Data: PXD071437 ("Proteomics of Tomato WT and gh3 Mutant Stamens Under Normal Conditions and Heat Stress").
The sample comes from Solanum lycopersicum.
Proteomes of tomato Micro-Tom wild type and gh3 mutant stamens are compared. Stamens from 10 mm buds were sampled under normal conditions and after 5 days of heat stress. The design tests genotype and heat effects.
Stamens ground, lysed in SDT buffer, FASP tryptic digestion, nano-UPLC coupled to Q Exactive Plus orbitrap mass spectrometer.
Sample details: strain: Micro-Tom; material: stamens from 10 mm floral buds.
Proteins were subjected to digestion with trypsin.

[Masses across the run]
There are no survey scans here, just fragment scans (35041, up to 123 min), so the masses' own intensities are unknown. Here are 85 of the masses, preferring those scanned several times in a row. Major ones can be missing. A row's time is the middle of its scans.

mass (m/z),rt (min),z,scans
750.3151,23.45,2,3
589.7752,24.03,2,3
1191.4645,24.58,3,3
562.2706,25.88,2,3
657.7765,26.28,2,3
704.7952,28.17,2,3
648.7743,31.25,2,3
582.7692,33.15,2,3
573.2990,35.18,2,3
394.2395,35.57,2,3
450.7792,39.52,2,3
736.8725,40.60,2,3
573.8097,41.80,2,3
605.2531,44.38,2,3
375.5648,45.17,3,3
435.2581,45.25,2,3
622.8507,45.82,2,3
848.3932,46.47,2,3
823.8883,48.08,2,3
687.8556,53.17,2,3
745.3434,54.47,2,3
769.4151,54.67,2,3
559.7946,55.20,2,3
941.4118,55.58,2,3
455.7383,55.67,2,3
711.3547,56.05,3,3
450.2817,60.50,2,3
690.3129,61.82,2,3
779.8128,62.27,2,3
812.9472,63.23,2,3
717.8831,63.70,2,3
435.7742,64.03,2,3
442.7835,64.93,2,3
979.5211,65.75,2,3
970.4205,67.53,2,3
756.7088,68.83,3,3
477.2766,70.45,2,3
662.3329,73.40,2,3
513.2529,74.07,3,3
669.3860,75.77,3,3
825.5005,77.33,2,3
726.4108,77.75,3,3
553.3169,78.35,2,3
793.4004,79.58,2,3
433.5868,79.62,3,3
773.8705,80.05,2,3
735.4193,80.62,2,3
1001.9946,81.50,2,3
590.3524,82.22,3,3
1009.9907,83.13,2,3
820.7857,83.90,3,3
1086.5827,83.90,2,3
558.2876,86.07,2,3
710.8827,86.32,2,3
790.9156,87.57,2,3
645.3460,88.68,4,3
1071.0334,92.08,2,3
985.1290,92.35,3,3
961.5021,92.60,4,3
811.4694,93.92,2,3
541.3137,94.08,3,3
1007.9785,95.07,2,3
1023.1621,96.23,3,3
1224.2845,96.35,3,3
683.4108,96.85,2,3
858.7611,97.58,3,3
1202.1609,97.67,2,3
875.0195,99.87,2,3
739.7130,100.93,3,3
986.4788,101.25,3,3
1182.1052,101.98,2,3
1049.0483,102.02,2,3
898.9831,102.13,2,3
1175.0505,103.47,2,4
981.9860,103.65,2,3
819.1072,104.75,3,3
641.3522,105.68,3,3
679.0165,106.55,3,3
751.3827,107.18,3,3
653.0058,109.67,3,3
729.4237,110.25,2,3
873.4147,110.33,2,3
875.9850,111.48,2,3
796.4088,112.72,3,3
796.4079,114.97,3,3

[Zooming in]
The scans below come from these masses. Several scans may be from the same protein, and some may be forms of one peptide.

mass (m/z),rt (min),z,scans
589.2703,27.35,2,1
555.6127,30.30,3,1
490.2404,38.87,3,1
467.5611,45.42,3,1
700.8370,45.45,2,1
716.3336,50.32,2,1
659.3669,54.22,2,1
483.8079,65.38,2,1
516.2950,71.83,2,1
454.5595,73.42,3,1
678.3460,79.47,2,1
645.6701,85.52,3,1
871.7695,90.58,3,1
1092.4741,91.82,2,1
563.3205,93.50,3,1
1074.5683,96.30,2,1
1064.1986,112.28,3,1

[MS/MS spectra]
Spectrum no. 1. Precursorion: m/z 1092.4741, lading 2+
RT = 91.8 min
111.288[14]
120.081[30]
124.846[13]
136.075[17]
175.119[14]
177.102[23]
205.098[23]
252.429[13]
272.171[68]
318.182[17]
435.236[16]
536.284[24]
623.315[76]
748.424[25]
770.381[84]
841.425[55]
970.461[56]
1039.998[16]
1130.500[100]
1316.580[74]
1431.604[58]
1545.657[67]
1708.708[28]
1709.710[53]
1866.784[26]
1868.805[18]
Labelled peaks:
| m/z | ion |
|---|---|
| 175.119 | y1 +R |
| 272.171 | y2 +P |
| 435.236 | y3 +Y |
| 536.284 | y4 +T |
| 623.315 | y5 +S |
| 770.381 | y6 +F |
| 841.425 | y7 +A |
| 970.461 | y8 +E |
| 1130.500 | y9 +C(+57.02) |
| 1316.580 | y10 +W |
| 1431.604 | y11 +D |
| 1545.657 | y12 +N |
| 1708.708 | y13 +Y |
| 1866.784 | y15 +GT |
| 205.098 | b2 +GF |
| 318.182 | b3 +I |
| 177.102 | a2 |
| 120.081 | immonium F |
| 136.075 | immonium Y |
| 1709.710 | y13 M+1 |
Interpretation: GFIGTYNDWC(+57.02)EAFSTYPR (confident, 99%)
From: Methyltransferase (A0A3Q7HLF8)

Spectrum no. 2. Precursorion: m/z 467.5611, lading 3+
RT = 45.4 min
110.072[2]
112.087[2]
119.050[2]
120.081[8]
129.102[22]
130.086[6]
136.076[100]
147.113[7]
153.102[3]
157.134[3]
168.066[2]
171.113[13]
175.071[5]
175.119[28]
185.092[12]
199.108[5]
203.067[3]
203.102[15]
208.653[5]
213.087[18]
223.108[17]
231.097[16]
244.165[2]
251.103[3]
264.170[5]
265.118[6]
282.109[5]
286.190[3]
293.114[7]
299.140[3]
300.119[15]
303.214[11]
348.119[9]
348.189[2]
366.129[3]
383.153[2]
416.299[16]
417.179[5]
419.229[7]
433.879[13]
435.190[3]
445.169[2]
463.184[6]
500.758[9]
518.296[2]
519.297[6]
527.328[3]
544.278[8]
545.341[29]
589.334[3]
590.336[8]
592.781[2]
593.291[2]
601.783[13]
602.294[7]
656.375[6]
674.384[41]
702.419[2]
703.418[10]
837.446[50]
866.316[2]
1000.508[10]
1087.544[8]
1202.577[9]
Labelled peaks:
| m/z | ion |
|---|---|
| 175.119 | y1 +R |
| 303.214 | y2 +K |
| 416.299 | y3 +L |
| 208.653 | y3++ |
| 545.341 | y4 +E |
| 674.384 | y5 +E |
| 837.446 | y6 +Y |
| 419.229 | y6++ |
| 1000.508 | y7 +Y |
| 500.758 | y7++ |
| 1087.544 | y8 +S |
| 544.278 | y8++ |
| 1202.577 | y9 +D |
| 601.783 | y9++ |
| 433.879 | y10+++ +P |
| 199.108 | b2 +TP |
| 286.190 | y2-NH3 |
| 527.328 | y4-H2O |
| 264.170 | y4-H2O++ |
| 656.375 | y5-H2O |
| 592.781 | y9-H2O++ |
| 383.153 | b4-H2O |
| 171.113 | a2 |
| 175.071 | int. DS-CO |
| 185.092 | int. PD-CO |
| 203.067 | int. DS |
| 213.087 | int. PD |
| 223.108 | int. SY-CO |
| 251.103 | int. SY |
| 265.118 | int. YE-CO |
| 282.109 | int. PDS-H2O |
| 293.114 | int. YE |
| 300.119 | int. PDS |
| 348.119 | int. DSY-H2O |
| 366.129 | int. DSY |
| 463.184 | int. PDSY |
| 112.087 | immonium R-NH3 |
| 136.076 | immonium Y |
Interpretation: TPDSYYEELKR (confident, 99%)
From: Aminotransferase class I/classII large domain-containing protein (LOC101251438, A0A3Q7IS73)

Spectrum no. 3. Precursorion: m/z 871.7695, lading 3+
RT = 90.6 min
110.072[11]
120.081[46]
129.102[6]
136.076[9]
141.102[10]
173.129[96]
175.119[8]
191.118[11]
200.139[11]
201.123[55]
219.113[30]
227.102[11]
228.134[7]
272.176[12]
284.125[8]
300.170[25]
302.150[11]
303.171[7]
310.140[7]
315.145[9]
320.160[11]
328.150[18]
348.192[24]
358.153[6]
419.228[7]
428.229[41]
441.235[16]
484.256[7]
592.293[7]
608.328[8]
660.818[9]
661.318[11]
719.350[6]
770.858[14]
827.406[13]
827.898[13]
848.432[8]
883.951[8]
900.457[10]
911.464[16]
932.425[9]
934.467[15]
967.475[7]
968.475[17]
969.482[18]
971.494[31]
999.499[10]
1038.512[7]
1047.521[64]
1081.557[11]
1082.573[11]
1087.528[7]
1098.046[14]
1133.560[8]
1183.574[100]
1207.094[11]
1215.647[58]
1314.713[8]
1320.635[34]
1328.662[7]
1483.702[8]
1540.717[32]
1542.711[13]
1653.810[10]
Labelled peaks: none made
Interpretation: no confident match

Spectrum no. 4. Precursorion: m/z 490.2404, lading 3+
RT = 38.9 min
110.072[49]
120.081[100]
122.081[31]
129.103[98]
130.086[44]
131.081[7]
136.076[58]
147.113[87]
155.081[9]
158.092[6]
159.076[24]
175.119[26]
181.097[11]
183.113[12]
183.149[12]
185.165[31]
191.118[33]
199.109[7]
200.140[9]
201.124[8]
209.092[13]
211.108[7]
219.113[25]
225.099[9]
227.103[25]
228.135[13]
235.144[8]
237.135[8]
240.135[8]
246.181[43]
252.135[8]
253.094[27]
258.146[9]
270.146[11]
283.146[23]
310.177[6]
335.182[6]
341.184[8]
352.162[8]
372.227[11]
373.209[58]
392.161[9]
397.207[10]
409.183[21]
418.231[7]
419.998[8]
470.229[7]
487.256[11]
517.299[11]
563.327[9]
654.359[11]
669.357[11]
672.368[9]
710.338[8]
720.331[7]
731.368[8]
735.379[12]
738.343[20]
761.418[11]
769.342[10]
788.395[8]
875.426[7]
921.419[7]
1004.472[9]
Labelled peaks:
| m/z | ion |
|---|---|
| 147.113 | y1 +K |
| 373.209 | y3 +PE |
| 487.256 | y4 +N |
| 731.368 | y6 +PF |
| 788.395 | y7 +G |
| 875.426 | y8 +S |
| 1004.472 | y9 +E |
| 738.343 | b7 |
| 129.103 | y1-H2O |
| 130.086 | y1-NH3 |
| 258.146 | y2-H2O |
| 470.229 | y4-NH3 |
| 310.177 | b3-H2O |
| 720.331 | b7-H2O |
| 185.165 | a2 |
| 352.162 | int. VDH |
| 110.072 | immonium H |
| 120.081 | immonium F |
Interpretation: IVDHESGPFNPEK (confident, 99%)
From: Methyltransferase (A0A3Q7HLF8)
Apparently also in the isolation window: LNVHVGDVK [z=2] - b2 228.135, y2 246.181, y4 418.231, y5 517.299, b5 563.327, y6 654.359, b7 735.379

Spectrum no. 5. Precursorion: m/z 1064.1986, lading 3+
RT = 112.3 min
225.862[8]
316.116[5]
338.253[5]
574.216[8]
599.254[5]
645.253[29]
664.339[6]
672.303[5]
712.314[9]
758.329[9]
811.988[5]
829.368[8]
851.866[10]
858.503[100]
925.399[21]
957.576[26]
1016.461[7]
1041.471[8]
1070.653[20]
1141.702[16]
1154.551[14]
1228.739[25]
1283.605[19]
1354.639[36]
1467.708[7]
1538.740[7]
Labelled peaks:
| m/z | ion |
|---|---|
| 858.503 | y8 |
| 957.576 | y9 +V |
| 1070.653 | y10 +L |
| 1141.702 | y11 +A |
| 1228.739 | y12 +S |
| 672.303 | b14++ |
| 925.399 | b18++ |
| 1016.461 | b20-H2O++ |
Interpretation: FPGGGTMFPHGADAYIDDISALVPLTTGTIR (possible, 60%)
From: Methyltransferase (A0A3Q7HLF8), if the peptide is right
Apparently also in the isolation window: QAFDEAIAELDTLGEESYK [z=2] - y6 712.314, y9 1041.471, y11 1283.605, y12 1354.639

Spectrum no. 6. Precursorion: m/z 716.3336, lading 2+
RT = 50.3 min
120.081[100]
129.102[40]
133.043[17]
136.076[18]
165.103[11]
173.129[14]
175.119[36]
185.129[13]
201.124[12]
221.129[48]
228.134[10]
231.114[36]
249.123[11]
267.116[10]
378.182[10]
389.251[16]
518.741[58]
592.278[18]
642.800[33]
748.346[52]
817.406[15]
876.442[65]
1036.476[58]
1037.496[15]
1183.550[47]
Labelled peaks:
| m/z | ion |
|---|---|
| 175.119 | y1 +R |
| 389.251 | y3 +TL |
| 748.346 | y6 +DED |
| 876.442 | y7 +K |
| 1036.476 | y8 +C(+57.02) |
| 518.741 | y8++ |
| 1183.550 | y9 +F |
| 592.278 | y9++ |
| 642.800 | y10++ +T |
| 249.123 | b2 +FT |
| 231.114 | b2-H2O |
| 378.182 | b3-H2O |
| 221.129 | a2 |
| 120.081 | immonium F |
| 133.043 | immonium C(cam) |
Interpretation: FTFC(+57.02)KDEDTLR (confident, 99%)
From: Aminotransferase class I/classII large domain-containing protein (LOC101251438, A0A3Q7IS73)

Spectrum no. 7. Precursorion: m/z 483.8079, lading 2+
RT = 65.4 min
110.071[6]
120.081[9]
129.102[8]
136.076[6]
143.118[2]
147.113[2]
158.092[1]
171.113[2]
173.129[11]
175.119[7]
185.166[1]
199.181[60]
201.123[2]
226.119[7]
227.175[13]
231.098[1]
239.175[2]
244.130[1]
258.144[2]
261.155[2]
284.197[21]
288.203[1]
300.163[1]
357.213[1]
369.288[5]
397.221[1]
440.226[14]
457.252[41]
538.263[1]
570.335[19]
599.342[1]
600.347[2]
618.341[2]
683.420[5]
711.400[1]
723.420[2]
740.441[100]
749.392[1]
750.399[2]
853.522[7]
Labelled peaks:
| m/z | ion |
|---|---|
| 175.119 | y1 +R |
| 457.252 | y4 +PQG |
| 570.335 | y5 +L |
| 683.420 | y6 +L |
| 740.441 | y7 +G |
| 853.522 | y8 +I |
| 227.175 | b2 +LI |
| 284.197 | b3 +G |
| 158.092 | y1-NH3 |
| 440.226 | y4-NH3 |
| 723.420 | y7-NH3 |
| 199.181 | a2 |
| 143.118 | int. IG-CO |
| 171.113 | int. IG |
| 226.119 | int. PQ |
Interpretation: LIGLLPQGR (confident, 99%)
From: Methyltransferase (A0A3Q7HLF8)

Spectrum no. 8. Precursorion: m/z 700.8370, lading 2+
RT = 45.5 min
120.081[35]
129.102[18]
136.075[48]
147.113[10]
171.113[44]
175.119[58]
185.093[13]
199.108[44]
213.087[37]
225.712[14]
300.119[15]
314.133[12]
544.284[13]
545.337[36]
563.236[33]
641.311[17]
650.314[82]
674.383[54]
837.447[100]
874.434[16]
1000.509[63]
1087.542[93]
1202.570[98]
The same neutral mass as scan 2, at another charge and at about the same time. Shared peaks include scan 2's b2, y1, y4, y5, y6, y7, y8 and y9.
Labelled peaks:
| m/z | ion |
|---|---|
| 175.119 | y1 +R |
| 545.337 | y4 +ELK |
| 674.383 | y5 +E |
| 837.447 | y6 +Y |
| 1000.509 | y7 +Y |
| 1087.542 | y8 +S |
| 1202.570 | y9 +D |
| 650.314 | y10++ +P |
| 199.108 | b2 +TP |
| 314.133 | b3 +D |
| 641.311 | y10-H2O++ |
| 171.113 | a2 |
| 185.093 | int. PD-CO |
| 213.087 | int. PD |
| 300.119 | int. PDS |
| 136.075 | immonium Y |
Interpretation: TPDSYYEELKR (confident, 99%)
From: Aminotransferase class I/classII large domain-containing protein (LOC101251438, A0A3Q7IS73)

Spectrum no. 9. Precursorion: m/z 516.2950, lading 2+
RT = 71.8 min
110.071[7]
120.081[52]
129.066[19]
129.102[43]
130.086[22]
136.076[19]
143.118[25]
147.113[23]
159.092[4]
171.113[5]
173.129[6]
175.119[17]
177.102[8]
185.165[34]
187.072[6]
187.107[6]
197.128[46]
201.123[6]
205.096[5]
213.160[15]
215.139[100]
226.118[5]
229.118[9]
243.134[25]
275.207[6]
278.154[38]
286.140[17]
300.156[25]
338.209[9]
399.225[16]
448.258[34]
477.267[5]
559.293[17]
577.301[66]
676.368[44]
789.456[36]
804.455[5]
Labelled peaks:
| m/z | ion |
|---|---|
| 147.113 | y1 +K |
| 278.154 | y2 +M |
| 448.258 | y4 +GL |
| 577.301 | y5 +E |
| 676.368 | y6 +V |
| 789.456 | y7 +L |
| 243.134 | b2 +EI |
| 129.102 | y1-H2O |
| 130.086 | y1-NH3 |
| 559.293 | y5-H2O |
| 338.209 | b3-H2O |
| 215.139 | a2 |
| 143.118 | int. GL-CO |
| 171.113 | int. GL |
| 185.165 | int. LV-CO |
| 187.072 | int. EG |
| 201.123 | int. VE-CO |
| 213.160 | int. LV |
| 229.118 | int. VE |
| 286.140 | int. VEG |
| 300.156 | int. EGL |
| 399.225 | int. LVEG |
Interpretation: EILVEGLMK (confident, 99%)
From: Aminotransferase class I/classII large domain-containing protein (LOC101251438, A0A3Q7IS73)

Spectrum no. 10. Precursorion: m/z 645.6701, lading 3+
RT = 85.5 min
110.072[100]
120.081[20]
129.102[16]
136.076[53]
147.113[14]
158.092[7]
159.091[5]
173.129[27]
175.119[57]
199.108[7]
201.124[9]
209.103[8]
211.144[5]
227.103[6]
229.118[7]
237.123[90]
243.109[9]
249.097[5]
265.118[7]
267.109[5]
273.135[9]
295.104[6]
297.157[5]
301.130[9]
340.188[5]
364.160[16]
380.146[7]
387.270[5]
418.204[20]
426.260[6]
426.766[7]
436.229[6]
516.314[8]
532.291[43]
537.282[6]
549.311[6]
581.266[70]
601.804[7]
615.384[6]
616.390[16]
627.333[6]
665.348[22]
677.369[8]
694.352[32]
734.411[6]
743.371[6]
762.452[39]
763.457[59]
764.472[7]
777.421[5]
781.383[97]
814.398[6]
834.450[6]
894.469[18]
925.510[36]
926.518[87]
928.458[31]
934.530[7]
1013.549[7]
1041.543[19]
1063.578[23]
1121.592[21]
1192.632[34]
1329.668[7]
Labelled peaks:
| m/z | ion |
|---|---|
| 175.119 | y1 +R |
| 418.204 | y3 +QD |
| 581.266 | y4 +Y |
| 694.352 | y5 +L |
| 781.383 | y6 +S |
| 894.469 | y7 +I |
| 1121.592 | y10 +GGL |
| 1192.632 | y11 +A |
| 665.348 | y12++ +H |
| 265.118 | b2 +TY |
| 380.146 | b3 +D |
| 743.371 | b6 +LIH |
| 928.458 | b9 +AGG |
| 1041.543 | b10 +L |
| 158.092 | y1-NH3 |
| 237.123 | a2 |
| 173.129 | int. IS-CO |
| 201.124 | int. IS |
| 209.103 | int. HA |
| 229.118 | int. DL |
| 110.072 | immonium H |
| 136.076 | immonium Y |
Interpretation: TYDLIHAGGLISLYQDR (confident, 99%)
From: Methyltransferase (A0A3Q7HLF8)

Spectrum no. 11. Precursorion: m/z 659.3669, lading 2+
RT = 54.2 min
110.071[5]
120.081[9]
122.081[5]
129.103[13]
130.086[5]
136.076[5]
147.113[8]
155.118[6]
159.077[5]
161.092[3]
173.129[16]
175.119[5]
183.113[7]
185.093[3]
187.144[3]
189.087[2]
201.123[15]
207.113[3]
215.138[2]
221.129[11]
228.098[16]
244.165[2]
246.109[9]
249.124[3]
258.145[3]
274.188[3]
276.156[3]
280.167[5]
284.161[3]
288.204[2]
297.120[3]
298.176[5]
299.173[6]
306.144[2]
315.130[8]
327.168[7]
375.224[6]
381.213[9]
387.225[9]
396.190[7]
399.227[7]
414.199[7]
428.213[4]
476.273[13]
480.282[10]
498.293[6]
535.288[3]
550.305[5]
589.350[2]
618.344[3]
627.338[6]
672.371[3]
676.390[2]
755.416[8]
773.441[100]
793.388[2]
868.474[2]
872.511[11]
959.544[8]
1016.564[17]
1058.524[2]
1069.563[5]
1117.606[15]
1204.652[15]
Labelled peaks:
| m/z | ion |
|---|---|
| 147.113 | y1 +K |
| 276.156 | y2 +E |
| 375.224 | y3 +V |
| 476.273 | y4 +T |
| 676.390 | y6 +SI |
| 773.441 | y7 +P |
| 387.225 | y7++ |
| 872.511 | y8 +V |
| 959.544 | y9 +S |
| 1016.564 | y10 +G |
| 1117.606 | y11 +T |
| 1204.652 | y12 +S |
| 201.123 | b2 +IS |
| 129.103 | y1-H2O |
| 130.086 | y1-NH3 |
| 258.145 | y2-H2O |
| 550.305 | y11-H2O++ |
| 183.113 | b2-H2O |
| 284.161 | b3-H2O |
| 428.213 | b5-H2O |
| 173.129 | a2 |
| 159.077 | int. TG |
| 161.092 | int. ST-CO |
| 185.093 | int. PS |
| 187.144 | int. IT-CO |
| 189.087 | int. ST |
| 215.138 | int. IT |
| 228.098 | int. STG-H2O |
| 246.109 | int. STG |
| 280.167 | int. PSI-H2O |
| 298.176 | int. PSI |
| 399.227 | int. PSIT |
| 498.293 | int. PSITV |
| 627.338 | int. PSITVE |
Interpretation: ISTGSVPSITVEK (confident, 99%)
From: Methyltransferase (A0A3Q7HLF8)

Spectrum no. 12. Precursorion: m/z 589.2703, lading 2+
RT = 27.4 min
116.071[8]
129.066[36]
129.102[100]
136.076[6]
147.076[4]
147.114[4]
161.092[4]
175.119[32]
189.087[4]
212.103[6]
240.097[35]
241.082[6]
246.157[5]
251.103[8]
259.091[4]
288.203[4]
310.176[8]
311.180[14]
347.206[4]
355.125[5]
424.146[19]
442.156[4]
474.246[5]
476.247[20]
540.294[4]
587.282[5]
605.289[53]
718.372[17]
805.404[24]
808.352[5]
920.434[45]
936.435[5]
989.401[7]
Labelled peaks:
| m/z | ion |
|---|---|
| 175.119 | y1 +R |
| 246.157 | y2 +A |
| 347.206 | y3 +T |
| 476.247 | y4 +E |
| 605.289 | y5 +E |
| 718.372 | y6 +I |
| 805.404 | y7 +S |
| 920.434 | y8 +D |
| 587.282 | y5-H2O |
| 240.097 | b2-H2O |
| 241.082 | b2-NH3 |
| 355.125 | b3-H2O |
| 442.156 | b4-H2O |
| 259.091 | int. EE |
Interpretation: EQDSIEETAR (confident, 99%)
From: Methyltransferase (A0A3Q7HLF8)

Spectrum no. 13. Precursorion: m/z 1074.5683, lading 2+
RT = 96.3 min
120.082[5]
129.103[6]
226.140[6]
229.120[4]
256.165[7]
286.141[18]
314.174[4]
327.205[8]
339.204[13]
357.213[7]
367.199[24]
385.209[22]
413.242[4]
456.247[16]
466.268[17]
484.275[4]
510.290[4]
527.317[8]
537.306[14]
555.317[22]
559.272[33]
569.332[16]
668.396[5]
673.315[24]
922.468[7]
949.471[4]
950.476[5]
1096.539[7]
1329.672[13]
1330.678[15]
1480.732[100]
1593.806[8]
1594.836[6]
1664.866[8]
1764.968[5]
Labelled peaks:
| m/z | ion |
|---|---|
| 559.272 | y5 |
| 673.315 | y6 +N |
| 949.471 | y8 +YL |
| 1096.539 | y9 +F |
| 1480.732 | y13 |
| 1593.806 | y14 +I |
| 1664.866 | y15 +A |
| 229.120 | b2 +EV |
| 286.141 | b3 +G |
| 385.209 | b4 +V |
| 484.275 | b5 +V |
| 555.317 | b6 +A |
| 668.396 | b7 +I |
| 129.103 | y1-H2O |
| 367.199 | b4-H2O |
| 466.268 | b5-H2O |
| 537.306 | b6-H2O |
| 357.213 | a4 |
| 527.317 | a6 |
| 256.165 | int. VGV |
| 327.205 | int. GVVA |
| 120.082 | immonium F |
| 950.476 | y8 M+1 |
Interpretation: EVGVVAIPTSVFYLNPEEGK (confident, 99%)
From: Aminotransferase class I/classII large domain-containing protein (LOC101251438, A0A3Q7IS73)

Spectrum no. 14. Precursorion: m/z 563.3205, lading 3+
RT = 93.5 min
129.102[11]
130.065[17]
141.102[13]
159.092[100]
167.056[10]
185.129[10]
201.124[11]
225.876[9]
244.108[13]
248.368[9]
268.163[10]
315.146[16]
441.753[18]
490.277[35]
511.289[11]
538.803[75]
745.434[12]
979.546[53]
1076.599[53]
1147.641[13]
Labelled peaks:
| m/z | ion |
|---|---|
| 745.434 | y6 |
| 441.753 | y7++ +H |
| 979.546 | y8 +P |
| 490.277 | y8++ |
| 1076.599 | y9 +P |
| 538.803 | y9++ |
| 1147.641 | y10 +A |
| 185.129 | int. AI |
| 244.108 | int. GW |
| 315.146 | int. GWA |
| 159.092 | immonium W |
Interpretation: IGWAIAPPHLTWGIR (probable, 90%)
From: Aminotransferase class I/classII large domain-containing protein (LOC101251438, A0A3Q7IS73)

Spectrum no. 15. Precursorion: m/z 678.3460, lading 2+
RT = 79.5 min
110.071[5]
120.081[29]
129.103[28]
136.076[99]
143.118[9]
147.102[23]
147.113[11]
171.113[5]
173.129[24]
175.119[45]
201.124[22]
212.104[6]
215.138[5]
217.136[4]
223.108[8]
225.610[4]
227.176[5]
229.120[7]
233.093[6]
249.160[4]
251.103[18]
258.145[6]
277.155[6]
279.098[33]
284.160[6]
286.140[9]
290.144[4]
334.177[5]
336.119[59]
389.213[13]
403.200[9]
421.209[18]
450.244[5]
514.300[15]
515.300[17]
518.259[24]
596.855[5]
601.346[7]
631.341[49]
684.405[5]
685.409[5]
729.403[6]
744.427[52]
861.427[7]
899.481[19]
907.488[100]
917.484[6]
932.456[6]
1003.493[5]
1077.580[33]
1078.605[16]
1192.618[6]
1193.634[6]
Labelled peaks:
| m/z | ion |
|---|---|
| 175.119 | y1 +R |
| 290.144 | y2 +D |
| 389.213 | y3 +V |
| 518.259 | y4 +E |
| 631.341 | y5 +I |
| 744.427 | y6 +L |
| 907.488 | y7 +Y |
| 1077.580 | y9 +GL |
| 1192.618 | y10 +D |
| 279.098 | b2 +YD |
| 336.119 | b3 +G |
| 251.103 | a2 |
| 143.118 | int. GL-CO |
| 171.113 | int. GL |
| 201.124 | int. EV-CO |
| 227.176 | int. LI |
| 229.120 | int. EV |
| 249.160 | int. LY-CO |
| 277.155 | int. LY |
| 286.140 | int. DGL |
| 334.177 | int. GLY |
| 136.076 | immonium Y |
Interpretation: YDGLYLIEVDR (confident, 99%)
From: Methyltransferase (A0A3Q7HLF8)

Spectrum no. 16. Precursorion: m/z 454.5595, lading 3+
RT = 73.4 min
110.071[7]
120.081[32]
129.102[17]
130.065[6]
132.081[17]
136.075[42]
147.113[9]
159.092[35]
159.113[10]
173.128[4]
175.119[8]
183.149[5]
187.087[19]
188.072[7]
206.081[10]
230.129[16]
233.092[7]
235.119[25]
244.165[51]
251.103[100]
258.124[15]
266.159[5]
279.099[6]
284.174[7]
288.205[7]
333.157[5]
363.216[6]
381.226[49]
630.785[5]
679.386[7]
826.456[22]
Labelled peaks:
| m/z | ion |
|---|---|
| 147.113 | y1 +K |
| 284.174 | y2 +H |
| 381.226 | y3 +P |
| 679.386 | y6 +ANI |
| 826.456 | y7 +F |
| 279.099 | b2 +DY |
| 129.102 | y1-H2O |
| 266.159 | y2-H2O |
| 363.216 | y3-H2O |
| 251.103 | a2 |
| 230.129 | int. AW-CO |
| 235.119 | int. PH |
| 258.124 | int. AW |
| 333.157 | int. FAN |
| 110.071 | immonium H |
| 120.081 | immonium F |
| 136.075 | immonium Y |
| 159.092 | immonium W |
Interpretation: DYAWFANIPHK (confident, 99%)
From: Methyltransferase (A0A3Q7HLF8)

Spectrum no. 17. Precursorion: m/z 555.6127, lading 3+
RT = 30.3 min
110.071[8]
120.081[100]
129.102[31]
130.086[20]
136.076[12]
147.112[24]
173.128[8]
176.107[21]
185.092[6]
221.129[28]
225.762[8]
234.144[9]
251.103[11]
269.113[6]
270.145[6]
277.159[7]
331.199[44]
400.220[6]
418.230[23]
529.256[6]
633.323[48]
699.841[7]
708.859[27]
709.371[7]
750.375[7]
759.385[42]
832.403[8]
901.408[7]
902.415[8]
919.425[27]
Labelled peaks:
| m/z | ion |
|---|---|
| 147.112 | y1 +K |
| 234.144 | y2 +S |
| 331.199 | y3 +P |
| 418.230 | y4 +S |
| 633.323 | y6 +SQ |
| 708.859 | y13++ |
| 759.385 | y14++ +T |
| 832.403 | b7 |
| 919.425 | b8 +S |
| 129.102 | y1-H2O |
| 130.086 | y1-NH3 |
| 400.220 | y4-H2O |
| 529.256 | y5-NH3 |
| 750.375 | y14-H2O++ |
| 901.408 | b8-H2O |
| 902.415 | b8-NH3 |
| 221.129 | a2 |
| 185.092 | int. PS |
| 120.081 | immonium F |
Interpretation: FTNRPSESISQSPSK (confident, 99%)
From: Single-stranded DNA-bindig protein WHY2, mitochondrial (LOC101252048, A0A3Q7JMC9)

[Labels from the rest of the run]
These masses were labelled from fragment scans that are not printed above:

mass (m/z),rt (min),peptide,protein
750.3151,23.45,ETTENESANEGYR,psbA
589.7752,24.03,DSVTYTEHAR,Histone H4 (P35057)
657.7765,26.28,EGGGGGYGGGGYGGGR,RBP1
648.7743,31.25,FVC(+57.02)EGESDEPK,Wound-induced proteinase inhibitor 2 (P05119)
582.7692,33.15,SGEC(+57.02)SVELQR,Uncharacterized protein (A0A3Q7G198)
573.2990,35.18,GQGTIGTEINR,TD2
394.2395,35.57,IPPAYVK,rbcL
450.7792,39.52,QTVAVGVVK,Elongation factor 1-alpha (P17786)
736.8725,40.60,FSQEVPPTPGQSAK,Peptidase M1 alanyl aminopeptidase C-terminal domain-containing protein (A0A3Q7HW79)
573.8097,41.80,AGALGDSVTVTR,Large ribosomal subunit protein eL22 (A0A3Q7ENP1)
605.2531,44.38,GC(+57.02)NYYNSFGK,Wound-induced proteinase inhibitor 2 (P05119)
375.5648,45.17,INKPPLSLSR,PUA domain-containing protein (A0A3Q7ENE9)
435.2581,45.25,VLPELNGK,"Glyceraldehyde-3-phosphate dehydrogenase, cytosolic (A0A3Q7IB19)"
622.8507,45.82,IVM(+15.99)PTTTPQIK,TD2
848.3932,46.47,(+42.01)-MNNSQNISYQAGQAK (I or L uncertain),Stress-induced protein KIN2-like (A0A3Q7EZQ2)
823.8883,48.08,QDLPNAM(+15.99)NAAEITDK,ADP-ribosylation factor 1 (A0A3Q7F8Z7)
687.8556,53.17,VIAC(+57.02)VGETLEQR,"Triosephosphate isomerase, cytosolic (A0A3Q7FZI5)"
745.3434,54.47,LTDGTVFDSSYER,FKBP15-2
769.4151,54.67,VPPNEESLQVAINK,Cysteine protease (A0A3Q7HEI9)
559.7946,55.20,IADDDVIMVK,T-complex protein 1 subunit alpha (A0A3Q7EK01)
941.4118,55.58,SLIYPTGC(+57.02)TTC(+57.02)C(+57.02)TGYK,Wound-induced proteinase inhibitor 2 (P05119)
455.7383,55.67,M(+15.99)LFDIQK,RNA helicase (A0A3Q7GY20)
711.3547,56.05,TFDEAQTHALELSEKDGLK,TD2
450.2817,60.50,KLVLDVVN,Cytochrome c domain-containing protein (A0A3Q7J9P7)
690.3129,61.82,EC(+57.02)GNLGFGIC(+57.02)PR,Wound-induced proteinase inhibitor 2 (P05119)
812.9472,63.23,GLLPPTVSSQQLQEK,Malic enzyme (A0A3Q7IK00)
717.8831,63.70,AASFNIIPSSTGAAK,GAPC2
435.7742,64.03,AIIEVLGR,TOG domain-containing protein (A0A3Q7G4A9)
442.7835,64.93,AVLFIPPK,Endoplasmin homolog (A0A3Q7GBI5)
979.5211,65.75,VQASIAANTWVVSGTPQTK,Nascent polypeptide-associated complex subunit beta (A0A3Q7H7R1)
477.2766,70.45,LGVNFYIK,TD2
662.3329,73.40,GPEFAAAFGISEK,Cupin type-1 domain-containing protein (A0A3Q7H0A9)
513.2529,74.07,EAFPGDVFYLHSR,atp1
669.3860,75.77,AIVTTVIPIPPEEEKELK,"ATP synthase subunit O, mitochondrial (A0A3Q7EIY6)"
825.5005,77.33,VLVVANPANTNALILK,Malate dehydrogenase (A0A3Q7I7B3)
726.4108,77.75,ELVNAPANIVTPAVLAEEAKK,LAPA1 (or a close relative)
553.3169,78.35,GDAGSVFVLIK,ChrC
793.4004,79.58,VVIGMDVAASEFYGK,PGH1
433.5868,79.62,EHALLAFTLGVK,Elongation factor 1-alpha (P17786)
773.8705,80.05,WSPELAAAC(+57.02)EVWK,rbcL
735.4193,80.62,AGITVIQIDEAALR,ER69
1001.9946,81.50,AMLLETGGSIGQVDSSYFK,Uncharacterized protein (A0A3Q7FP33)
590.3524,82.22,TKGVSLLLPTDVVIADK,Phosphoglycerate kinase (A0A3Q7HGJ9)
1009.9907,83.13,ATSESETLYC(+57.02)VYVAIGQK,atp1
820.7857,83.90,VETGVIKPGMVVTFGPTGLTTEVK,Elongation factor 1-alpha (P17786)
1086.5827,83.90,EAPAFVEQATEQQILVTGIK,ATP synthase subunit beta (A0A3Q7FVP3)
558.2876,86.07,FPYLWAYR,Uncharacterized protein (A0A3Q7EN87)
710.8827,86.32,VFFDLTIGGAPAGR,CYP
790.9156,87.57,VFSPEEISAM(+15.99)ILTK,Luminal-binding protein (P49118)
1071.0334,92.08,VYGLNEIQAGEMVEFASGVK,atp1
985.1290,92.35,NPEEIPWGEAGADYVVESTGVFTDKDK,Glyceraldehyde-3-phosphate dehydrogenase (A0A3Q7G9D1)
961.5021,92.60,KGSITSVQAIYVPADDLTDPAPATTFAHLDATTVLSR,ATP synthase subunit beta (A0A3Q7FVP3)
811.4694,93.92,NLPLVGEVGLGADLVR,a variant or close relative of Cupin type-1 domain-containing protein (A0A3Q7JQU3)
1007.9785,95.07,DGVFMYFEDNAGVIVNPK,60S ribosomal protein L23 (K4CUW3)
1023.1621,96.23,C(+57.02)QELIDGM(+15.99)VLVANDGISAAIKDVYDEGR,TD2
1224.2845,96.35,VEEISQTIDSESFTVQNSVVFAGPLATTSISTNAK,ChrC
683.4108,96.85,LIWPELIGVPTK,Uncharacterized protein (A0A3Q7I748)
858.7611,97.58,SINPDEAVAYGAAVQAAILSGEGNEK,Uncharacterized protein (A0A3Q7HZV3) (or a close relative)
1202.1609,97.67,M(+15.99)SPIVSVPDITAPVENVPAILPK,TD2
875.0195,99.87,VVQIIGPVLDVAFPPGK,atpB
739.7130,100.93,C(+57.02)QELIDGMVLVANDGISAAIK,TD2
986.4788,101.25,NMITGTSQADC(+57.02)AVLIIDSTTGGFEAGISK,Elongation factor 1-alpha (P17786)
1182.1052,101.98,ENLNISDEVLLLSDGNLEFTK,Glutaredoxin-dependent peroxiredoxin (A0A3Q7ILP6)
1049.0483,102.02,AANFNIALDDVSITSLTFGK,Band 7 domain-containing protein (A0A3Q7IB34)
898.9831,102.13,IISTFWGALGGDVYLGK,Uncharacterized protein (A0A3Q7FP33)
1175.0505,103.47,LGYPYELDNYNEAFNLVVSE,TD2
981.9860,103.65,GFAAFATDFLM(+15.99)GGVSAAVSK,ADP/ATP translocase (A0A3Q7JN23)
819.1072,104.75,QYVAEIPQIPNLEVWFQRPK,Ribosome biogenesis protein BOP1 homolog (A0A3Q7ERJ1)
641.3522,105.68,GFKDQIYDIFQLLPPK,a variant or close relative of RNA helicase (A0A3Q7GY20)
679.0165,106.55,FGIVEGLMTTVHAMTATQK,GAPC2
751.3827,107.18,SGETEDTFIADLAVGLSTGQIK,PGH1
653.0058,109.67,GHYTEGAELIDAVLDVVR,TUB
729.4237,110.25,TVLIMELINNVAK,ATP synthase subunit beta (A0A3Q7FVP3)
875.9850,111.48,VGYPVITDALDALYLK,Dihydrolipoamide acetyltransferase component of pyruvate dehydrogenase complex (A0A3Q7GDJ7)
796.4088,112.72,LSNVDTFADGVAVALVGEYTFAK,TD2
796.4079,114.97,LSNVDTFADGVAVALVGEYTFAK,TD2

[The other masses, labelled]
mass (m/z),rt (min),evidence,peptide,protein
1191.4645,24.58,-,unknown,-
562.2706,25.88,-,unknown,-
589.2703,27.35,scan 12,EQDSIEETAR,Methyltransferase (A0A3Q7HLF8)
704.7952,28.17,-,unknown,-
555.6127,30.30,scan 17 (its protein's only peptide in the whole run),FTNRPSESISQSPSK,"Single-stranded DNA-bindig protein WHY2, mitochondrial (A0A3Q7JMC9) (rests on one peptide)"
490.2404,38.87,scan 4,IVDHESGPFNPEK,Methyltransferase (A0A3Q7HLF8)
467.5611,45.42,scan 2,TPDSYYEELKR,Aminotransferase class I/classII large domain-containing protein (A0A3Q7IS73)
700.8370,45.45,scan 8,TPDSYYEELKR,Aminotransferase class I/classII large domain-containing protein (A0A3Q7IS73)
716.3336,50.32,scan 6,FTFC(+57.02)KDEDTLR,Aminotransferase class I/classII large domain-containing protein (A0A3Q7IS73)
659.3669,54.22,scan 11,ISTGSVPSITVEK,Methyltransferase (A0A3Q7HLF8)
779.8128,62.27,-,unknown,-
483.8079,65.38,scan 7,LIGLLPQGR,Methyltransferase (A0A3Q7HLF8)
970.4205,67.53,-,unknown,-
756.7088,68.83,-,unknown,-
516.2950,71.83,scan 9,EILVEGLMK,Aminotransferase class I/classII large domain-containing protein (A0A3Q7IS73)
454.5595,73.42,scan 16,DYAWFANIPHK,Methyltransferase (A0A3Q7HLF8)
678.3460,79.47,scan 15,YDGLYLIEVDR,Methyltransferase (A0A3Q7HLF8)
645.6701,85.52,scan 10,TYDLIHAGGLISLYQDR,Methyltransferase (A0A3Q7HLF8)
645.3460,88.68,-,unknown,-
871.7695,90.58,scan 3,unknown,-
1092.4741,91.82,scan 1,GFIGTYNDWC(+57.02)EAFSTYPR,Methyltransferase (A0A3Q7HLF8)
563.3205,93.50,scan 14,IGWAIAPPHLTWGIR,Aminotransferase class I/classII large domain-containing protein (A0A3Q7IS73)
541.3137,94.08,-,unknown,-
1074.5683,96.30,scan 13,EVGVVAIPTSVFYLNPEEGK,Aminotransferase class I/classII large domain-containing protein (A0A3Q7IS73)
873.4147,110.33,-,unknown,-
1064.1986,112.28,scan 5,FPGGGTMFPHGADAYIDDISALVPLTTGTIR (uncertain),"Methyltransferase (A0A3Q7HLF8), if the peptide is right"

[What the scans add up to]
- Scans 1, 4, 7, 10, 11, 12, 15 and 16: 8 peptides of Methyltransferase (A0A3Q7HLF8). These scans cover residues 136-146, 275-285, 319-328, 414-426, 444-452, 497-531 and 576-588 of its 604 residues. Scan 5 may belong here too.
- Scans 2, 6, 8, 9, 13 and 14: 5 peptides of Aminotransferase class I/classII large domain-containing protein (LOC101251438, A0A3Q7IS73). These scans cover residues 306-320, 344-354, 361-369, 405-424 and 429-439 of its 452 residues.